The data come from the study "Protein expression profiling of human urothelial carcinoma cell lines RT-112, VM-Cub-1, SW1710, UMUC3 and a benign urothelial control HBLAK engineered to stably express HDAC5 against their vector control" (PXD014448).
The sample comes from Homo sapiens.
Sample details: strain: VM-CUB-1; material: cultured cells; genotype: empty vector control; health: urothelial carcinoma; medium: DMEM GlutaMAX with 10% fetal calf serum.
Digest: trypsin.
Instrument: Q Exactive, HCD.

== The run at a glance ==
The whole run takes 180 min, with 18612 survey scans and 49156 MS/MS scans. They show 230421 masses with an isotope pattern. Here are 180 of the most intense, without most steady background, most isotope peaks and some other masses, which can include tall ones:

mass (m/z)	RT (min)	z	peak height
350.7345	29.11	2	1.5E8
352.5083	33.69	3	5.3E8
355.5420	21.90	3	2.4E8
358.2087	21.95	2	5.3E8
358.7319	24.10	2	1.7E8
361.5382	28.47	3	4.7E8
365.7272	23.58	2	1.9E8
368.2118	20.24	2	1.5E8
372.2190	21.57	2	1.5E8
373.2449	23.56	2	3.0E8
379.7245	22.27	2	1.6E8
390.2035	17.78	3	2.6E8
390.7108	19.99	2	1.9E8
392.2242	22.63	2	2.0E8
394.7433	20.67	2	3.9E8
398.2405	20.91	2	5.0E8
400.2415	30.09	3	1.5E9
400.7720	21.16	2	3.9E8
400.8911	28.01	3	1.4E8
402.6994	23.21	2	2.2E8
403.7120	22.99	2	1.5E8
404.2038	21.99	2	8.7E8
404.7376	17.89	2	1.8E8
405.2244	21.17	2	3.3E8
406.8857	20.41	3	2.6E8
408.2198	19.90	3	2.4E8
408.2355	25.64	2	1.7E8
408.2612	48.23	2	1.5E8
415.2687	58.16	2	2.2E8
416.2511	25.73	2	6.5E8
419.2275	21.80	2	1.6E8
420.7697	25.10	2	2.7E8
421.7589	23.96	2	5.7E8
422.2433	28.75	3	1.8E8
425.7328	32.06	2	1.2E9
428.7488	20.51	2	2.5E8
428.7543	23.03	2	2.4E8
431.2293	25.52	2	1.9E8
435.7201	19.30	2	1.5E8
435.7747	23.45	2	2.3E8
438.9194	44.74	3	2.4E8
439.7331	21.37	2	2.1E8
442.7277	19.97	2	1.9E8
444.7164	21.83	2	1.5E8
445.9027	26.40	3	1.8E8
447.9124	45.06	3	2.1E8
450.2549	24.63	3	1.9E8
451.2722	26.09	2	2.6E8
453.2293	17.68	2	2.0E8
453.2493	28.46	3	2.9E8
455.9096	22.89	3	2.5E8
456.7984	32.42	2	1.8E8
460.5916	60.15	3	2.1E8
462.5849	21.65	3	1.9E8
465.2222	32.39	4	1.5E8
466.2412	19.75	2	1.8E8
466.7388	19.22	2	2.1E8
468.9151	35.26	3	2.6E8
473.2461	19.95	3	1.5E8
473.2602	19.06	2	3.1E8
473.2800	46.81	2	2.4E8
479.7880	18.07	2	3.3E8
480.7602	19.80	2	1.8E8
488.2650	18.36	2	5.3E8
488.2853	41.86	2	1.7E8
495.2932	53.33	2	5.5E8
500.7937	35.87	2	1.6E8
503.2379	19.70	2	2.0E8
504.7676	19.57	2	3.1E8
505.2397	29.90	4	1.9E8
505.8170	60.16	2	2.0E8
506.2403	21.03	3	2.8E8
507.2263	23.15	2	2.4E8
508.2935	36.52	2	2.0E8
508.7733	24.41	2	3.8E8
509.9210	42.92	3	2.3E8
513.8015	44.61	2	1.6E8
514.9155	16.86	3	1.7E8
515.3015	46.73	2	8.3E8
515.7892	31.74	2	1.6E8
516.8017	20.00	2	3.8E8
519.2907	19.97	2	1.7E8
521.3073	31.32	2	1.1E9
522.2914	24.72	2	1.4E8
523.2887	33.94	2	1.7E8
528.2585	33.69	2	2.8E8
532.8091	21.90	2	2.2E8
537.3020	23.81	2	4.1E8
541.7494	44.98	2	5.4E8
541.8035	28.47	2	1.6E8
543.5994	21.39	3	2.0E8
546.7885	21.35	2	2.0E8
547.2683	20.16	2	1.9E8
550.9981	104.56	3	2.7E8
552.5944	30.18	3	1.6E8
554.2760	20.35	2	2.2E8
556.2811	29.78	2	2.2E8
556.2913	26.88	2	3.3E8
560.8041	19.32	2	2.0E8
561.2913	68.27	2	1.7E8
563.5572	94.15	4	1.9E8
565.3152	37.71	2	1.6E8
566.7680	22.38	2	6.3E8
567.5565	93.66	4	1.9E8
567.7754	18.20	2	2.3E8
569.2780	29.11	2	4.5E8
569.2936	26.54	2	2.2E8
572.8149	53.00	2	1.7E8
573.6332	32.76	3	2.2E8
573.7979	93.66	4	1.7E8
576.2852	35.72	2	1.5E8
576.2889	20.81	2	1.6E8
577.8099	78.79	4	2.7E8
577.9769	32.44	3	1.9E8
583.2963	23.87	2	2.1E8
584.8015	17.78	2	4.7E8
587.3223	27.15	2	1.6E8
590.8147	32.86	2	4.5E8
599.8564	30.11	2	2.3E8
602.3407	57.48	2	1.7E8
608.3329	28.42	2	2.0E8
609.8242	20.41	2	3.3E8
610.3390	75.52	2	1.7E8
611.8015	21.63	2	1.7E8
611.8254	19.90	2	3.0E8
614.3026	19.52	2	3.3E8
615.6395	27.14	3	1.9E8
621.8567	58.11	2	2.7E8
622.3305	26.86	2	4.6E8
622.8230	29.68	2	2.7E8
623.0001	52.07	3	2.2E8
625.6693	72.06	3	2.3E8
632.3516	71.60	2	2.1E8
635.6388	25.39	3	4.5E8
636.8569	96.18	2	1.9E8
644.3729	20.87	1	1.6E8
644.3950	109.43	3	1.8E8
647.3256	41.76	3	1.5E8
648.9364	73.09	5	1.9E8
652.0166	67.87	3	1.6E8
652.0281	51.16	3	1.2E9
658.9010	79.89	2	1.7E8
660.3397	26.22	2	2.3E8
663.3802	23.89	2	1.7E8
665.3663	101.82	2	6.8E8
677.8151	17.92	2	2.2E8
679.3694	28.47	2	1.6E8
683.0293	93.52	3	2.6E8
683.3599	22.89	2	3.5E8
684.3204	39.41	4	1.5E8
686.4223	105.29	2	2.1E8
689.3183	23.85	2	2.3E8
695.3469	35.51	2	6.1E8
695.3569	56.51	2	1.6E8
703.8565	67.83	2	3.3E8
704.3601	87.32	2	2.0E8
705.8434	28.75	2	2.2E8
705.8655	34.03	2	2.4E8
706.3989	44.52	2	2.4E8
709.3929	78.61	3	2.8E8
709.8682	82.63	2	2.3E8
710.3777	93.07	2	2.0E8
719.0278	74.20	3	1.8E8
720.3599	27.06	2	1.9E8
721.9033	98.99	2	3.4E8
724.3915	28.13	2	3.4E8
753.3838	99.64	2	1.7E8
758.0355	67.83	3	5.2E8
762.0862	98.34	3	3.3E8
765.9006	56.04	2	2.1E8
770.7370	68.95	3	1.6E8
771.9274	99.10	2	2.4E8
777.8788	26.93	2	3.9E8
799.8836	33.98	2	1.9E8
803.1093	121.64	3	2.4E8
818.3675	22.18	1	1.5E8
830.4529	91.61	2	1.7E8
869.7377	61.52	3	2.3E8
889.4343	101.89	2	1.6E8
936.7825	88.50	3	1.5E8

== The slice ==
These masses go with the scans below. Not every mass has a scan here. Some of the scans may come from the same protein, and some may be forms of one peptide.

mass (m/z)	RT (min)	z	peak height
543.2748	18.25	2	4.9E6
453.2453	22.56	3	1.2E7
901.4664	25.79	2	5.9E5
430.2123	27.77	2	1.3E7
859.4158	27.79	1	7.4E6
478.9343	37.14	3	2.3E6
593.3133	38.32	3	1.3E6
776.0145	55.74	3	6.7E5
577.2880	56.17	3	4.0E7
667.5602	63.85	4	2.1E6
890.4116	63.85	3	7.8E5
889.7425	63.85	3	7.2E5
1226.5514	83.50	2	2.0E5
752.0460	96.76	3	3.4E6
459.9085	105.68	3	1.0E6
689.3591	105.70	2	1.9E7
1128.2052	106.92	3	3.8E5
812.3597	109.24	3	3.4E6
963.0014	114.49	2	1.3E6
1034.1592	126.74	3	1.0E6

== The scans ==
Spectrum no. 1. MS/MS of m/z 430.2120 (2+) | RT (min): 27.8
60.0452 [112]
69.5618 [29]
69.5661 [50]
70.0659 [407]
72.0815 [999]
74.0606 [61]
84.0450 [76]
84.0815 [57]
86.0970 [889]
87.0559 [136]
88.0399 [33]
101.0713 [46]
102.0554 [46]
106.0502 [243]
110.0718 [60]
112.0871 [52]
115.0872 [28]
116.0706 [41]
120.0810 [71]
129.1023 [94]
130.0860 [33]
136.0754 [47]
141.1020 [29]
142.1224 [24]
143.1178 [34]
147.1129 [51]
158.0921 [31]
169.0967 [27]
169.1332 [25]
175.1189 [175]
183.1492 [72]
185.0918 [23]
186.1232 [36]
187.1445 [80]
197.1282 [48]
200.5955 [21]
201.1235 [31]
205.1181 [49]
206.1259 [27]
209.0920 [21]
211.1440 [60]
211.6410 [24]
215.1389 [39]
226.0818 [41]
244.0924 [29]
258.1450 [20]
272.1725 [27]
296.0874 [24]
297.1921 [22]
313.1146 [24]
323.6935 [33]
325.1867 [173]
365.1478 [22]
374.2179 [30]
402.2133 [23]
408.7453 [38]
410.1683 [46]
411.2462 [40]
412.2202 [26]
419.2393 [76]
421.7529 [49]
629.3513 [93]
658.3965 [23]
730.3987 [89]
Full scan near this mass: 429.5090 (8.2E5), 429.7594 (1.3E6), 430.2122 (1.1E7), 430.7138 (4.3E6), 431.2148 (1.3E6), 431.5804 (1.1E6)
Top hit: ENSPLNVS
Match confidence: fairly confident
Close rivals: none found
From: Tissue factor (F3, P13726)
Annotation:
imm S 60.0452
imm P 70.0659
imm V 72.0815
imm E-18 84.0450
imm L/I 86.0970
imm N 87.0559
y1-18 88.0399
a1 102.0554
y1 106.0502
internal-PL-28 183.1492
internal-SP 185.0918
y2 205.1181
internal-PL 211.1440
b2-18 226.0818
b2 244.0924
b3-18 313.1146
internal-PLN 325.1867
b4-18 410.1683
internal-NSPL 412.2202

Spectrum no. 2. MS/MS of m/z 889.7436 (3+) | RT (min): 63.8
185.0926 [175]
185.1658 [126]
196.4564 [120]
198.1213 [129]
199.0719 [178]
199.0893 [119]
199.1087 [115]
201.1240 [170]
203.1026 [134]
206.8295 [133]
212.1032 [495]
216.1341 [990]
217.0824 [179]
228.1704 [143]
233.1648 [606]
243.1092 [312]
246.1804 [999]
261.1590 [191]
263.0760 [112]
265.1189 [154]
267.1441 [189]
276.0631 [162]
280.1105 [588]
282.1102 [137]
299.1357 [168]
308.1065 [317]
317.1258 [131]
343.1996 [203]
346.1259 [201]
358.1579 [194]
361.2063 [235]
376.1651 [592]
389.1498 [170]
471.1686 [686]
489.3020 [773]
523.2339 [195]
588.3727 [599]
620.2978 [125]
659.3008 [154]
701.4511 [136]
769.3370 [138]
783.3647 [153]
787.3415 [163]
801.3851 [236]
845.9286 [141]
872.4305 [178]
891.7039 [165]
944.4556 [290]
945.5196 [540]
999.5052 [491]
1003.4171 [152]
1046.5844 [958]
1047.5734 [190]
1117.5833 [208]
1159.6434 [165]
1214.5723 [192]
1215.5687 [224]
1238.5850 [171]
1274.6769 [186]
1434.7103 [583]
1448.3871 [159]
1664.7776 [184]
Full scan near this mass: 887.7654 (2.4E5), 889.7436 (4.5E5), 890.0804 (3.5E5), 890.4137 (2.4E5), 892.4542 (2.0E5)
Top hit: SKC(cam)FYTTDTEC(cam)DLTDEIVKDVK
Match confidence: confident
Close rivals: none found
From: Tissue factor (F3, P13726)
Annotation:
internal-TT-18 185.0926
b2-18 198.1213
internal-TD-18 199.0719
b2-17 199.1087
internal-TT 203.1026
b2 216.1341
internal-TD 217.0824
y2-18 228.1704
y2 246.1804
internal-YT 265.1189
internal-C(cam)D 276.0631
internal-C(cam)F-28 280.1105
internal-C(cam)F 308.1065
y3-18 343.1996
internal-DTE 346.1259
b3-18 358.1579
y3 361.2063
b3 376.1651
internal-C(cam)DL 389.1498
internal-C(cam)FY 471.1686
y4 489.3020
b4 523.2339
y5 588.3727
y6 701.4511
b6-18 769.3370
b6 787.3415
y8 945.5196
b8 1003.4171
y9 1046.5844
y10 1159.6434
y11 1274.6769
y12 1434.7103
y14 1664.7776

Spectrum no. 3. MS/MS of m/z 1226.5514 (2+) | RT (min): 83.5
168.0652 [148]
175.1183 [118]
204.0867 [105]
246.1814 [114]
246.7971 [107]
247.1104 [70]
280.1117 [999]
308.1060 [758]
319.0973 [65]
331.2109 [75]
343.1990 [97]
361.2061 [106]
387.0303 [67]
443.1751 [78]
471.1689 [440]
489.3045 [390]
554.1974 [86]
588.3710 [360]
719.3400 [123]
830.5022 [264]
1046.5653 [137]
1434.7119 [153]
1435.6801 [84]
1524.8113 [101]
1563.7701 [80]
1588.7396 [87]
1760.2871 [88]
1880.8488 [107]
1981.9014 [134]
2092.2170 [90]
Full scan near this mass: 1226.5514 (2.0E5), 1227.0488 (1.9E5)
Relative to scan 2, the neutral mass is about 215.12 Da lighter. Recurring here: that scan's y2, y3, y4, y5, y9 and y12. Moved by the same mass: scan 2's b4 to 308.1060 (b2 here).
Top hit: C(cam)FYTTDTEC(cam)DLTDEIVKDVK
Match confidence: confident
Close rivals: none found
From: Tissue factor (F3, P13726)
Annotation:
y2 246.1814
a2 280.1117
b2 308.1060
y3-18 343.1990
y3 361.2061
a3 443.1751
b3 471.1689
y4 489.3045
b4-18 554.1974
y5 588.3710
y7 830.5022
y9 1046.5653
y12 1434.7119
y13 1563.7701
y16 1880.8488
y17 1981.9014

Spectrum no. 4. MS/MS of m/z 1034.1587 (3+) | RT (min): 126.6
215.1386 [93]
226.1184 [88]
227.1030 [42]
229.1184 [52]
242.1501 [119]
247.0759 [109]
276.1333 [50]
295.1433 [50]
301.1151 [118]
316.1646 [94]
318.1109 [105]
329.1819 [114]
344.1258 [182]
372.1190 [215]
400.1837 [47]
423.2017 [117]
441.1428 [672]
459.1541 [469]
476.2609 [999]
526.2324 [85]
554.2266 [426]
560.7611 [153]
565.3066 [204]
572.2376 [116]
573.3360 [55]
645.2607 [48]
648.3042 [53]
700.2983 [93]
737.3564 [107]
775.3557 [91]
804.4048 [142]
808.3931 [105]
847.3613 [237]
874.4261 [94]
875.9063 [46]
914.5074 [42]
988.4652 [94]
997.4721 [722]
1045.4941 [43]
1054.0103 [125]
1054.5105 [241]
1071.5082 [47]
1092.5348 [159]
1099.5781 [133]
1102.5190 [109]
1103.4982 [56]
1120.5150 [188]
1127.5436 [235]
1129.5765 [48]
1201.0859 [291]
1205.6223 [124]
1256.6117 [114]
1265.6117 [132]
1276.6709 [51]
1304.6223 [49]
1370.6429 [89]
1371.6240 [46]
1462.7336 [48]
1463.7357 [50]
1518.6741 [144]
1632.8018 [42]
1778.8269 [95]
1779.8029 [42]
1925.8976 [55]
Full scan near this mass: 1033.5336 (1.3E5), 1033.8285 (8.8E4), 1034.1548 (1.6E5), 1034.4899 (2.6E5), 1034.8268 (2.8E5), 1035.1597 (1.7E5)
Top hit: C(pyrocam)DISLQFFLPFSLGKEDGSGDRGDGPFR
Match confidence: tentative
Close rivals: none found
From: X-ray repair cross-complementing protein 5 (XRCC5, P13010), if the peptide is right
Annotation:
internal-DI 229.1184
internal-LQ 242.1501
internal-QF 276.1333
internal-FF 295.1433
internal-SLQ 329.1819
a3 344.1258
b3 372.1190
internal-QFF 423.2017
b4-18 441.1428
b4 459.1541
y4 476.2609
b5-18 554.2266
y11^2+ 560.7611
b5 572.2376
y6 648.3042
b6 700.2983
y15^2+ 775.3557
y7 804.4048
b7 847.3613
y19-18^2+ 988.4652
y19^2+ 997.4721
y10-18 1045.4941
y20^2+ 1054.0103
y20^2+ M+1 1054.5105
y11-18 1102.5190
y11-17 1103.4982
y11 1120.5150
y21^2+ 1127.5436
y22^2+ 1201.0859
y23-17^2+ 1256.6117

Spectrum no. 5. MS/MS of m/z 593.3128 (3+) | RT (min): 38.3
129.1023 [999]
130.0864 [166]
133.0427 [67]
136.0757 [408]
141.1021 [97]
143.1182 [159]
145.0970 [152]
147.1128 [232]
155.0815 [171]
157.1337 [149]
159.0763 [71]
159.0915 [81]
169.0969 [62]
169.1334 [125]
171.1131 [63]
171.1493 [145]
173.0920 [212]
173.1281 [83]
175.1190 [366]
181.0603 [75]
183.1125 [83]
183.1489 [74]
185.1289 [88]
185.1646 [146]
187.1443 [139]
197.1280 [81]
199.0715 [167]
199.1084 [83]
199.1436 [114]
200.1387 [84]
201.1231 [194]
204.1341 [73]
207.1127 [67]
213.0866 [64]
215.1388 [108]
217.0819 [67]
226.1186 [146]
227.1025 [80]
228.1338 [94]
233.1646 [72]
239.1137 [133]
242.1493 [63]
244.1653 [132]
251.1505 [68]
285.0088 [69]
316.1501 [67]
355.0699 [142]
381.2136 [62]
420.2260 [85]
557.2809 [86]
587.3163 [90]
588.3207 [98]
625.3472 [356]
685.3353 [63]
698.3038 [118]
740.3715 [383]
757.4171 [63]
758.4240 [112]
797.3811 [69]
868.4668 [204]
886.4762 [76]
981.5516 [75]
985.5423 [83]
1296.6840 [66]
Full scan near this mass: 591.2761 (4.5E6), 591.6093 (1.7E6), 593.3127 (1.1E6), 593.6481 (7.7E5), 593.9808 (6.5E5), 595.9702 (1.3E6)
Top hit: ATATHTDVLKDGFVFR
Match confidence: confident
Close rivals: none found
From: Nucleolar protein 6 (NOL6, Q9H6R4)
Annotation:
a2 145.0970
b2-18 155.0815
b2 173.0920
y1 175.1190
b3-18 226.1186
internal-TDV 316.1501
y5 625.3472
b7 698.3038
y6 740.3715
b8 797.3811
y7 868.4668
y8 981.5516
y11 1296.6840

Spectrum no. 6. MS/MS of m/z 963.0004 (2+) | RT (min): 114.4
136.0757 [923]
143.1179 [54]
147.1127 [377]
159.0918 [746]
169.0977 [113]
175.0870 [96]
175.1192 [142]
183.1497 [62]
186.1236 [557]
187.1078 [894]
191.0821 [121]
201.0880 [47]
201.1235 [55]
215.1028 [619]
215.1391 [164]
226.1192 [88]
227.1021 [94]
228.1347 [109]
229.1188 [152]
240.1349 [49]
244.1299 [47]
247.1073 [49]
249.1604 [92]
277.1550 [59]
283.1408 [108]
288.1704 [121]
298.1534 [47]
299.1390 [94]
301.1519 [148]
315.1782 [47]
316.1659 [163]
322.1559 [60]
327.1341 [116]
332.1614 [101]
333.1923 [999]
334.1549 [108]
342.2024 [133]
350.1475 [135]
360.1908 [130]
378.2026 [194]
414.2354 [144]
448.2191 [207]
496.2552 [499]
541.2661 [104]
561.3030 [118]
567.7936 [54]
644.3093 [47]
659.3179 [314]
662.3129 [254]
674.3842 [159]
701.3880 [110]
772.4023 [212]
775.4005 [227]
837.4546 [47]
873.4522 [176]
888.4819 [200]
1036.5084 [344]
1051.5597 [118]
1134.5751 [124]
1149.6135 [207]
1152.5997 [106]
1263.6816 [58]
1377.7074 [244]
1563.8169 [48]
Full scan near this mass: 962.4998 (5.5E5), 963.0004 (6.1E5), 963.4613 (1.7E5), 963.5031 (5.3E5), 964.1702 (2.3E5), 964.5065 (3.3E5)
Top hit: DVFGKDLIYTLYYWK selected as M+1
Match confidence: confident
Close rivals: none found
From: Tissue factor (F3, P13726)
Annotation:
imm Y 136.0757
y1 147.1127
imm W 159.0918
internal-GK 186.1236
a2 187.1078
internal-DL-28 201.1235
b2 215.1028
internal-TL 215.1391
internal-DL 229.1188
internal-KD 244.1299
internal-IY-28 249.1604
internal-IY 277.1550
internal-YY-28 299.1390
internal-GKD 301.1519
y2-17 316.1659
internal-YW-28 322.1559
internal-YY 327.1341
y2 333.1923
internal-DLI 342.2024
internal-YW 350.1475
internal-IYT-18 360.1908
internal-IYT 378.2026
internal-GKDL 414.2354
internal-FGKD 448.2191
y3 496.2552
internal-YTLY 541.2661
b10-18^2+ 567.7936
b6-18 644.3093
y4 659.3179
b6 662.3129
y5 772.4023
b7 775.4005
y6 873.4522
b8 888.4819
y7 1036.5084
b10-18 1134.5751
b10 1152.5997
y10 1377.7074

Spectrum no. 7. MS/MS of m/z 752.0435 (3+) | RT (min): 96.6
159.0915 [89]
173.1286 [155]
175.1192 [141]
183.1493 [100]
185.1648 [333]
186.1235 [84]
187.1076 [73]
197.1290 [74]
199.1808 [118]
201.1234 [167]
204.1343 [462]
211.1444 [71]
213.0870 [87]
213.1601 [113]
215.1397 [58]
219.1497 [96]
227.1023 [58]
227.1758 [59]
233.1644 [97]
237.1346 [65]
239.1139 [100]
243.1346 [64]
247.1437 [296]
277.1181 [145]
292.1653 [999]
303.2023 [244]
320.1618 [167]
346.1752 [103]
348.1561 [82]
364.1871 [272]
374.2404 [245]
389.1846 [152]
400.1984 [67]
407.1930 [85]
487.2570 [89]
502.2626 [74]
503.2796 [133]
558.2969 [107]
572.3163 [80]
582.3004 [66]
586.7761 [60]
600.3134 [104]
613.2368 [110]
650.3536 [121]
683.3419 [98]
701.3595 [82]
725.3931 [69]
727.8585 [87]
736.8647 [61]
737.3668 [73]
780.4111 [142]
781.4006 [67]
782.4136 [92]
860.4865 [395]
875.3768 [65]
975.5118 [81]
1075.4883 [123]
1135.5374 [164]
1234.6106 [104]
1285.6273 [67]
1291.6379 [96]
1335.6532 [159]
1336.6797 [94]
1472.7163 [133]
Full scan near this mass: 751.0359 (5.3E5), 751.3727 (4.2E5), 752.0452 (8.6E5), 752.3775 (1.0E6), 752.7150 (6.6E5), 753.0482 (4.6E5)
Top hit: (cam)-VYSIYVHTVC(cam)DPLFEAVGK
Match confidence: leaning
Close rivals: none found
From: Caveolin-1 (CAV1, Q03135), if the peptide is right
Annotation:
internal-SI-28 173.1286
internal-PL-28 183.1493
y2-18 186.1235
y2-17 187.1076
internal-SI 201.1234
y2 204.1343
internal-PL 211.1444
internal-DP 213.0870
internal-VH 237.1346
internal-HT 239.1139
internal-FE 277.1181
a2 292.1653
y3 303.2023
b2 320.1618
internal-YSI-18 346.1752
internal-FEA 348.1561
internal-YSI 364.1871
y4 374.2404
b3-18 389.1846
internal-YVH 400.1984
b3 407.1930
internal-PLFE 487.2570
b4-18 502.2626
y5 503.2796
y6 650.3536
b5 683.3419
y13-18^2+ 727.8585
y13^2+ 736.8647
y13^2+ M+1 737.3668
b6 782.4136
y8 860.4865
y9 975.5118
y10 1135.5374
y11 1234.6106
y12 1335.6532
y13 1472.7163

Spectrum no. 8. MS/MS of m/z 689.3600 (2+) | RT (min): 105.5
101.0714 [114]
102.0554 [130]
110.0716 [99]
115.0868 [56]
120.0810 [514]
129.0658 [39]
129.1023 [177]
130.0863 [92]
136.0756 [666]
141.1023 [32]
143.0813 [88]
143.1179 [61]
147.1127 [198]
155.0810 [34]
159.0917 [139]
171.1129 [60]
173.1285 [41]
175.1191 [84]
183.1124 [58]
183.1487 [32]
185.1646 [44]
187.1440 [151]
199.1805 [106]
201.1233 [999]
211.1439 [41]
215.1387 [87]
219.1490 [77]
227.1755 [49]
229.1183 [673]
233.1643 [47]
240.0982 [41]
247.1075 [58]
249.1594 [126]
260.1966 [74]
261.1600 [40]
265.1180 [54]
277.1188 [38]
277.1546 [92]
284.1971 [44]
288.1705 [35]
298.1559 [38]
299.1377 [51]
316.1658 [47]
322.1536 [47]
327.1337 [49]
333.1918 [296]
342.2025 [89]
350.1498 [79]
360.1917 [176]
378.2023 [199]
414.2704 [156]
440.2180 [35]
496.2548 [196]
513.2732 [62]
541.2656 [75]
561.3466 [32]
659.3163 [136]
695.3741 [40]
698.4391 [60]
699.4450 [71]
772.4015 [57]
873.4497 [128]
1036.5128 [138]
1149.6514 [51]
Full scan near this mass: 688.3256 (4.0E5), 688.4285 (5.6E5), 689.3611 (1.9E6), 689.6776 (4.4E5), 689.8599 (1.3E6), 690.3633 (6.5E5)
Top hit: DLIYTLYYWK
Match confidence: confident
Close rivals: none found
From: Tissue factor (F3, P13726)
Annotation:
y1-18 129.1023
y1-17 130.0863
imm Y 136.0756
y1 147.1127
imm W 159.0917
internal-TL-28 187.1440
internal-LI-28 199.1805
a2 201.1233
internal-TL 215.1387
internal-LI 227.1755
b2 229.1183
internal-YT-18 247.1075
internal-IY-28 249.1594
internal-YT 265.1180
internal-IY 277.1546
internal-YY-28 299.1377
y2-17 316.1658
internal-YW-28 322.1536
internal-YY 327.1337
y2 333.1918
b3 342.2025
internal-YW 350.1498
internal-IYT-18 360.1917
internal-IYT 378.2023
internal-LYY 440.2180
y3 496.2548
internal-YTLY 541.2656
y4 659.3163
y5 772.4015
y6 873.4497
y7 1036.5128

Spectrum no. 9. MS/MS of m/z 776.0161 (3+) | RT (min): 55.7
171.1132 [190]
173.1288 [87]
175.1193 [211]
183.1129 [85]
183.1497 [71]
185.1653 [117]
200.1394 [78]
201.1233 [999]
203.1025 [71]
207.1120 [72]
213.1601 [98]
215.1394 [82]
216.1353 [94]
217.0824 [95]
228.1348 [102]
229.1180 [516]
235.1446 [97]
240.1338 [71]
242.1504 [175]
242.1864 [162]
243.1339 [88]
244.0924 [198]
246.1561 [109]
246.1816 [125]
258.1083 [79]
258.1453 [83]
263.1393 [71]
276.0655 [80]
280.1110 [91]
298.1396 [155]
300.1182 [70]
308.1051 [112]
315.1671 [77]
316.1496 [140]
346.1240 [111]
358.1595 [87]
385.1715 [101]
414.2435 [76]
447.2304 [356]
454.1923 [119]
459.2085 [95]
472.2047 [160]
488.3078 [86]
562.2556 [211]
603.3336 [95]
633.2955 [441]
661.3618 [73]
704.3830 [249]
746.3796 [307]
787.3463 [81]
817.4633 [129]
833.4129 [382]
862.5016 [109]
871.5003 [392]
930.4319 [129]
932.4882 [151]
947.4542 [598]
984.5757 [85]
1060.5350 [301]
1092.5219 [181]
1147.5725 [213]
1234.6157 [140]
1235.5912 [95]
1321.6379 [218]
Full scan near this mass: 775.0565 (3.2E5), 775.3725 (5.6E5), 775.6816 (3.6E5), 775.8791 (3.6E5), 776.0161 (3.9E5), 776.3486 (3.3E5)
Top hit: SKC(cam)FYTTDTEC(cam)DLTDEIVK selected as M+1
Match confidence: fairly confident
Close rivals: none found
From: Tissue factor (F3, P13726)
Annotation:
b2 216.1353
y2 246.1816
b3-18 358.1595
b6-18^2+ 385.1715
y4 488.3078
y5 603.3336
y6 704.3830
b6 787.3463
y7 817.4633
y8 932.4882
y9 1092.5219

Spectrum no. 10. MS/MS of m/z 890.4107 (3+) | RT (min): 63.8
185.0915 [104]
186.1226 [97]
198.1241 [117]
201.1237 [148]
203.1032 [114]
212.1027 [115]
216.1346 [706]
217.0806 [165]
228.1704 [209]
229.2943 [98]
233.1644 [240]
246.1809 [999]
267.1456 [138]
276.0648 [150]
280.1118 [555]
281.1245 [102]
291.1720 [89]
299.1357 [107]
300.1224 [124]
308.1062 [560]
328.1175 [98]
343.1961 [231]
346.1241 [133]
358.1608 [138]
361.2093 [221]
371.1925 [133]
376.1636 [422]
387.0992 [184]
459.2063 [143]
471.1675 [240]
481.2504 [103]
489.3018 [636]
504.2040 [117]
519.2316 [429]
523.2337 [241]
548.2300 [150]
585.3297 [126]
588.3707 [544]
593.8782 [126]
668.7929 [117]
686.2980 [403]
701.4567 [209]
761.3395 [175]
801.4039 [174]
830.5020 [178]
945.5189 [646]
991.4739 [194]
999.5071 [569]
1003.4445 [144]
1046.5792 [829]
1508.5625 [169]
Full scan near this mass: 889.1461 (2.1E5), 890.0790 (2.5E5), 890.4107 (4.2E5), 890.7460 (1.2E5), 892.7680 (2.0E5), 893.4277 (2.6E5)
Top hit: SKC(cam)FYTTDTEC(cam)DLTDEIVKDVK selected as M+2
Match confidence: confident
Close rivals: none found
From: Tissue factor (F3, P13726)
Annotation:
internal-TT-18 185.0915
b2-18 198.1241
internal-TT 203.1032
b2 216.1346
internal-TD 217.0806
y2-18 228.1704
y2 246.1809
internal-C(cam)D 276.0648
internal-C(cam)F-28 280.1118
internal-C(cam)F 308.1062
y3-18 343.1961
internal-DTE 346.1241
b3-18 358.1608
y3 361.2093
b3 376.1636
internal-LTDE 459.2063
internal-C(cam)FY 471.1675
y4 489.3018
b4 523.2337
y5 588.3707
b5 686.2980
y6 701.4567
y7 830.5020
y8 945.5189
y17^2+ 991.4739
y9 1046.5792
b12 1508.5625

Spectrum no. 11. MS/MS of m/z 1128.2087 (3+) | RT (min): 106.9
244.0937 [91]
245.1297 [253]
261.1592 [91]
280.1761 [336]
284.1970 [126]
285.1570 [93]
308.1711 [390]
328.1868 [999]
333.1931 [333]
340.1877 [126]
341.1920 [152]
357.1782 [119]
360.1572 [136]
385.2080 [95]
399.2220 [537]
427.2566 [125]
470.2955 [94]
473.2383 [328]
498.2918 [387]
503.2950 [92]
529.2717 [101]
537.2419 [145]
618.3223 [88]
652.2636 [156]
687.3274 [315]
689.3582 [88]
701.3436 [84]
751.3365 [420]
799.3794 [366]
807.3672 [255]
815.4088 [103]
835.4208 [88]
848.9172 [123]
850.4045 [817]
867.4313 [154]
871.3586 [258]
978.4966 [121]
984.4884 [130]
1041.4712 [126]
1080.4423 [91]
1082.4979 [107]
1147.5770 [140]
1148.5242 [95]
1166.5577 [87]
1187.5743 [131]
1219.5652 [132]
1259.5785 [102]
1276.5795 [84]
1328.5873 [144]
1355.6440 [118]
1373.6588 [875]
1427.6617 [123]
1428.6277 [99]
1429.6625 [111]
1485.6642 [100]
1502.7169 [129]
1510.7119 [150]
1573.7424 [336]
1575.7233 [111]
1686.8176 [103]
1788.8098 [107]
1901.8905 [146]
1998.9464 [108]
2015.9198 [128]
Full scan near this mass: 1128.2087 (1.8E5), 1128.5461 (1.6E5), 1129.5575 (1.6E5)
Top hit: (cam)-HLNDDVVKIDFEDVIAEPEGTHSFDGIWK
Match confidence: tentative
Close rivals: H(cam)LNDDVVKIDFEDVIAEPEGTHSFDGIWK, doubtful
From: Caveolin-1 (CAV1, Q03135), if the peptide is right
Annotation (first sequence):
a2 280.1761
internal-VIA 284.1970
b2 308.1711
internal-DVI 328.1868
y2 333.1931
internal-DVIA 399.2220
y4 503.2950
b4 537.2419
y5 618.3223
b5 652.2636
y12^2+ 687.3274
b6 751.3365
b13^2+ 799.3794
b14^2+ 848.9172
b7 850.4045
b8 978.4966
y11-17 1259.5785
y11 1276.5795
y12-18 1355.6440
y12 1373.6588
y13-17 1485.6642
y13 1502.7169
y14 1573.7424
y15 1686.8176

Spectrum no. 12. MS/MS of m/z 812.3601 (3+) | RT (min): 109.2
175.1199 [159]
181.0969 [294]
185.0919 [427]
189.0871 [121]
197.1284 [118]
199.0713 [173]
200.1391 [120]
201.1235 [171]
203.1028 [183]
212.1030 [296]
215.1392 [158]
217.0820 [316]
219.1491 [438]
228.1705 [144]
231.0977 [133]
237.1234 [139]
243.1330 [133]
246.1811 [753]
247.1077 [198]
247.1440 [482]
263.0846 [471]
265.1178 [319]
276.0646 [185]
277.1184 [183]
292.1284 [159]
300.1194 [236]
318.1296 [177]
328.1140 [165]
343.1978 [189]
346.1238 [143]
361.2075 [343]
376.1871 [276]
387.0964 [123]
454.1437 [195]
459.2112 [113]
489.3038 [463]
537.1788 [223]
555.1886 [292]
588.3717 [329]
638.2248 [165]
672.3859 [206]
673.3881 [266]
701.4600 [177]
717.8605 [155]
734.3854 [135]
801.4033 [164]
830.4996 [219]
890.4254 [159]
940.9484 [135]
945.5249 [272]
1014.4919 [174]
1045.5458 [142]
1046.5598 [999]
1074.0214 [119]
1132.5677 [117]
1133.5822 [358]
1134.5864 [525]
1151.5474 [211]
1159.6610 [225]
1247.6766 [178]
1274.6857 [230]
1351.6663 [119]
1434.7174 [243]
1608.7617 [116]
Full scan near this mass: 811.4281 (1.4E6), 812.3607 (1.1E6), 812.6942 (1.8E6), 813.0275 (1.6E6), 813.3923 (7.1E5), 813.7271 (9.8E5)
Relative to scan 3, this peptide measures about 17.03 Da lighter. Recurring here: scan 3's y2, y3, y4, y5, y7 and y12. Shifted by that mass: that scan's b3 to 454.1437.
Top hit: C(pyrocam)FYTTDTEC(cam)DLTDEIVKDVK
Match confidence: leaning
Close rivals: none found
From: Tissue factor (F3, P13726), if the peptide is right
Annotation:
internal-TT-18 185.0919
internal-TD-28 189.0871
internal-LT-18 197.1284
internal-TD-18 199.0713
internal-TT 203.1028
internal-LT 215.1392
internal-TD 217.0820
y2-18 228.1705
internal-TE 231.0977
internal-YT-28 237.1234
internal-EI 243.1330
y2 246.1811
internal-YT-18 247.1077
a2 263.0846
internal-YT 265.1178
internal-C(cam)D 276.0646
internal-TTD-18 300.1194
internal-TTD 318.1296
internal-DTE-18 328.1140
y3-18 343.1978
internal-DTE 346.1238
y3 361.2075
b3 454.1437
internal-LTDE 459.2112
y4 489.3038
b4-18 537.1788
b4 555.1886
y5 588.3717
b5-18 638.2248
y6 701.4600
y12^2+ 717.8605
y7 830.4996
y15^2+ 890.4254
y16^2+ 940.9484
y8 945.5249
y10 1159.6610
y11 1274.6857
y12 1434.7174

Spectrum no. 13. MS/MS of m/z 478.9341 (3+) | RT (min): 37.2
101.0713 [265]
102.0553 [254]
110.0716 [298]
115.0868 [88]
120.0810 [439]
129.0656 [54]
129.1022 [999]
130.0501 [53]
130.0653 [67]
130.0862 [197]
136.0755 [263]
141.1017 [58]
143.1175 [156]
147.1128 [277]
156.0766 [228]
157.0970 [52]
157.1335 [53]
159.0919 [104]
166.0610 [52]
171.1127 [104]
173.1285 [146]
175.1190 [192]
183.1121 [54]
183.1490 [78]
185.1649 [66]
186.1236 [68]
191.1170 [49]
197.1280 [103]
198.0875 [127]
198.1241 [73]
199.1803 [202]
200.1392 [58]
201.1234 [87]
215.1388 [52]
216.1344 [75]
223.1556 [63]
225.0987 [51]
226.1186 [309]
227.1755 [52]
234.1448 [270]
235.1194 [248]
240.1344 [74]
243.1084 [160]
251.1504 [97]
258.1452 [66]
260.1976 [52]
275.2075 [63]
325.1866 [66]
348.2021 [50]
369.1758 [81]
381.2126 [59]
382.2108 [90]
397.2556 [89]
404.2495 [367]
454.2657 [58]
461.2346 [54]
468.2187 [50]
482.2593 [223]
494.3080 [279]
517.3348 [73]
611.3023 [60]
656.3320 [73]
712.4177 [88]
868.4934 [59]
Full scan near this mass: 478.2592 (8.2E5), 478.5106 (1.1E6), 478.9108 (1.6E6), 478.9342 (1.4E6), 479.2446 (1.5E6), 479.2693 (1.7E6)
Top hit: (cam)-ANPQVGVAFPHIK
Match confidence: fairly confident
Close rivals: none found
From: X-ray repair cross-complementing protein 5 (XRCC5, P13010)
Annotation:
a1 101.0713
imm H 110.0716
imm F 120.0810
b1 129.0656
y1-18 129.1022
y1-17 130.0862
y1 147.1128
b2-18 225.0987
b2 243.1084
y2 260.1976
internal-PQV 325.1866
internal-PHI 348.2021
internal-PQVG 382.2108
y3 397.2556
b4 468.2187
y4 494.3080
y6 712.4177

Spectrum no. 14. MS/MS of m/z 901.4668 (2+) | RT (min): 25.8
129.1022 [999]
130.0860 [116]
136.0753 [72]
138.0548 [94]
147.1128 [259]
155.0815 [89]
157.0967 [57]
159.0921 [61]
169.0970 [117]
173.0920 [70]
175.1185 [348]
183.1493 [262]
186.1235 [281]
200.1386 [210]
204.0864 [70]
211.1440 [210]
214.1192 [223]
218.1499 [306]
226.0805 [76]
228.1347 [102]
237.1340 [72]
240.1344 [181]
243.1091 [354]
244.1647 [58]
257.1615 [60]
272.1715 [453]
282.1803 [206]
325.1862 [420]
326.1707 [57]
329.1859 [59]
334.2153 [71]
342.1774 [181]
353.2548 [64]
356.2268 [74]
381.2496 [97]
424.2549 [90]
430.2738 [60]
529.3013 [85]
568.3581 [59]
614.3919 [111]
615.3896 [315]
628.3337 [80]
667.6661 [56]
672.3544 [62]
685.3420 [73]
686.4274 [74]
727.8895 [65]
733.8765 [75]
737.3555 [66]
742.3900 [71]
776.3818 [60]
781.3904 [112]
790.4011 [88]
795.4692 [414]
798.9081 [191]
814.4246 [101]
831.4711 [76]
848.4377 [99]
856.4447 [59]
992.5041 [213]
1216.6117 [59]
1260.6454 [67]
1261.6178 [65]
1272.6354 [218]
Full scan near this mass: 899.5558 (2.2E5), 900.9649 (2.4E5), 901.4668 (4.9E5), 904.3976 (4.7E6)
Top hit: KAGVGQSWKENSPLNVS selected as M+1
Match confidence: confident
Close rivals: none found
From: Tissue factor (F3, P13726)
Annotation:
imm W 159.0921
b2 200.1386
b3-17 240.1344
b3 257.1615
b4 356.2268
y5 529.3013
b7 628.3337
b13^2+ 685.3420
b15-17^2+ 790.4011
b15^2+ 798.9081
b8 814.4246
b16^2+ 848.4377
y11 1260.6454
b12 1272.6354

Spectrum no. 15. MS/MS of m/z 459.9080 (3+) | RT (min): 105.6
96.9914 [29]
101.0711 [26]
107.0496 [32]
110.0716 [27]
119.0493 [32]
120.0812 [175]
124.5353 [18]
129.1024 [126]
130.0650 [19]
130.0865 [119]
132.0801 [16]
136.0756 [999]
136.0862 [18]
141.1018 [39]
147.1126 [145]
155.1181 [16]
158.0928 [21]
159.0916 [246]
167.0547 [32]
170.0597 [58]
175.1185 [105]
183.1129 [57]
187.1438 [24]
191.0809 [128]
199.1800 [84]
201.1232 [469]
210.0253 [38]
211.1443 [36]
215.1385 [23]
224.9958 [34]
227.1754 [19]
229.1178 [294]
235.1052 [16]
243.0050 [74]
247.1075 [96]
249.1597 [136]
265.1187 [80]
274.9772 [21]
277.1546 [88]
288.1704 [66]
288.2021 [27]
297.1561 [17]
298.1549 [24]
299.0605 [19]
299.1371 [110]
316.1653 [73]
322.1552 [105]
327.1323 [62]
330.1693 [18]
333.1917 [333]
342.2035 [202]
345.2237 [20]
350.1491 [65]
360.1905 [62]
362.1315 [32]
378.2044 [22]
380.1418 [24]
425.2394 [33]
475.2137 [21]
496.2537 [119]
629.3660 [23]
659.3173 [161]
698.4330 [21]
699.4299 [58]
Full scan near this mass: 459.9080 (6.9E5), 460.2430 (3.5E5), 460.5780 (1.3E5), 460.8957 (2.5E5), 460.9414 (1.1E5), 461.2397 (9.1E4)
Same neutral mass as scan 8, at another charge and at about the same time. The peaks in common include that scan's b2, b3, y1, y2, y3 and y4.
Top hit: DLIYTLYYWK
Match confidence: confident
Close rivals: none found
From: Tissue factor (F3, P13726)
Annotation:
y1-18 129.1024
y1-17 130.0865
imm Y 136.0756
y1 147.1126
imm W 159.0916
internal-TL-28 187.1438
internal-LI-28 199.1800
a2 201.1232
internal-TL 215.1385
internal-LI 227.1754
b2 229.1178
internal-YT-18 247.1075
internal-IY-28 249.1597
internal-YT 265.1187
internal-IY 277.1546
internal-YY-28 299.1371
y2-17 316.1653
internal-YW-28 322.1552
internal-YY 327.1323
y2 333.1917
b3 342.2035
internal-YW 350.1491
internal-IYT-18 360.1905
internal-IYT 378.2044
y3 496.2537
y4 659.3173

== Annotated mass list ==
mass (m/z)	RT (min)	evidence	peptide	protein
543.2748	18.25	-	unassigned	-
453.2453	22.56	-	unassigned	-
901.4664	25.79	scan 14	KAGVGQSWKENSPLNVS selected as M+1	F3
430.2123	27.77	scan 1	ENSPLNVS	F3
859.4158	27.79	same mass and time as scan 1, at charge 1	ENSPLNVS	F3
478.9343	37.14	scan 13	(cam)-ANPQVGVAFPHIK	XRCC5
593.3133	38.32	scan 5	ATATHTDVLKDGFVFR	NOL6
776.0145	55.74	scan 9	SKC(cam)FYTTDTEC(cam)DLTDEIVK selected as M+1	F3
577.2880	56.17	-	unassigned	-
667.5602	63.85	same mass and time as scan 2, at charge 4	SKC(cam)FYTTDTEC(cam)DLTDEIVKDVK	F3
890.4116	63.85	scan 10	SKC(cam)FYTTDTEC(cam)DLTDEIVKDVK selected as M+2	F3
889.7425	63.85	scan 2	SKC(cam)FYTTDTEC(cam)DLTDEIVKDVK	F3
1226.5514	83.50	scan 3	C(cam)FYTTDTEC(cam)DLTDEIVKDVK	F3
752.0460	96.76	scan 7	(cam)-VYSIYVHTVC(cam)DPLFEAVGK (uncertain)	CAV1, if the peptide is right
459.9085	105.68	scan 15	DLIYTLYYWK	F3
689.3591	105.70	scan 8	DLIYTLYYWK	F3
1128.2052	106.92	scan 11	(cam)-HLNDDVVKIDFEDVIAEPEGTHSFDGIWK (uncertain)	CAV1, if the peptide is right
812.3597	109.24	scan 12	C(pyrocam)FYTTDTEC(cam)DLTDEIVKDVK (uncertain)	F3, if the peptide is right
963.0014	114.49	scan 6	DVFGKDLIYTLYYWK selected as M+1	F3
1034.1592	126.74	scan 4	C(pyrocam)DISLQFFLPFSLGKEDGSGDRGDGPFR (only a guess)	XRCC5, if the peptide is right

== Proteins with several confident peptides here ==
- Scans 1, 2, 3, 6, 8, 9, 10, 14 and 15: 7 peptides of Tissue factor (F3, P13726). These scans cover residues 79-100, 177-191 and 279-295 of its 295 residues. Scan 12 may belong here too.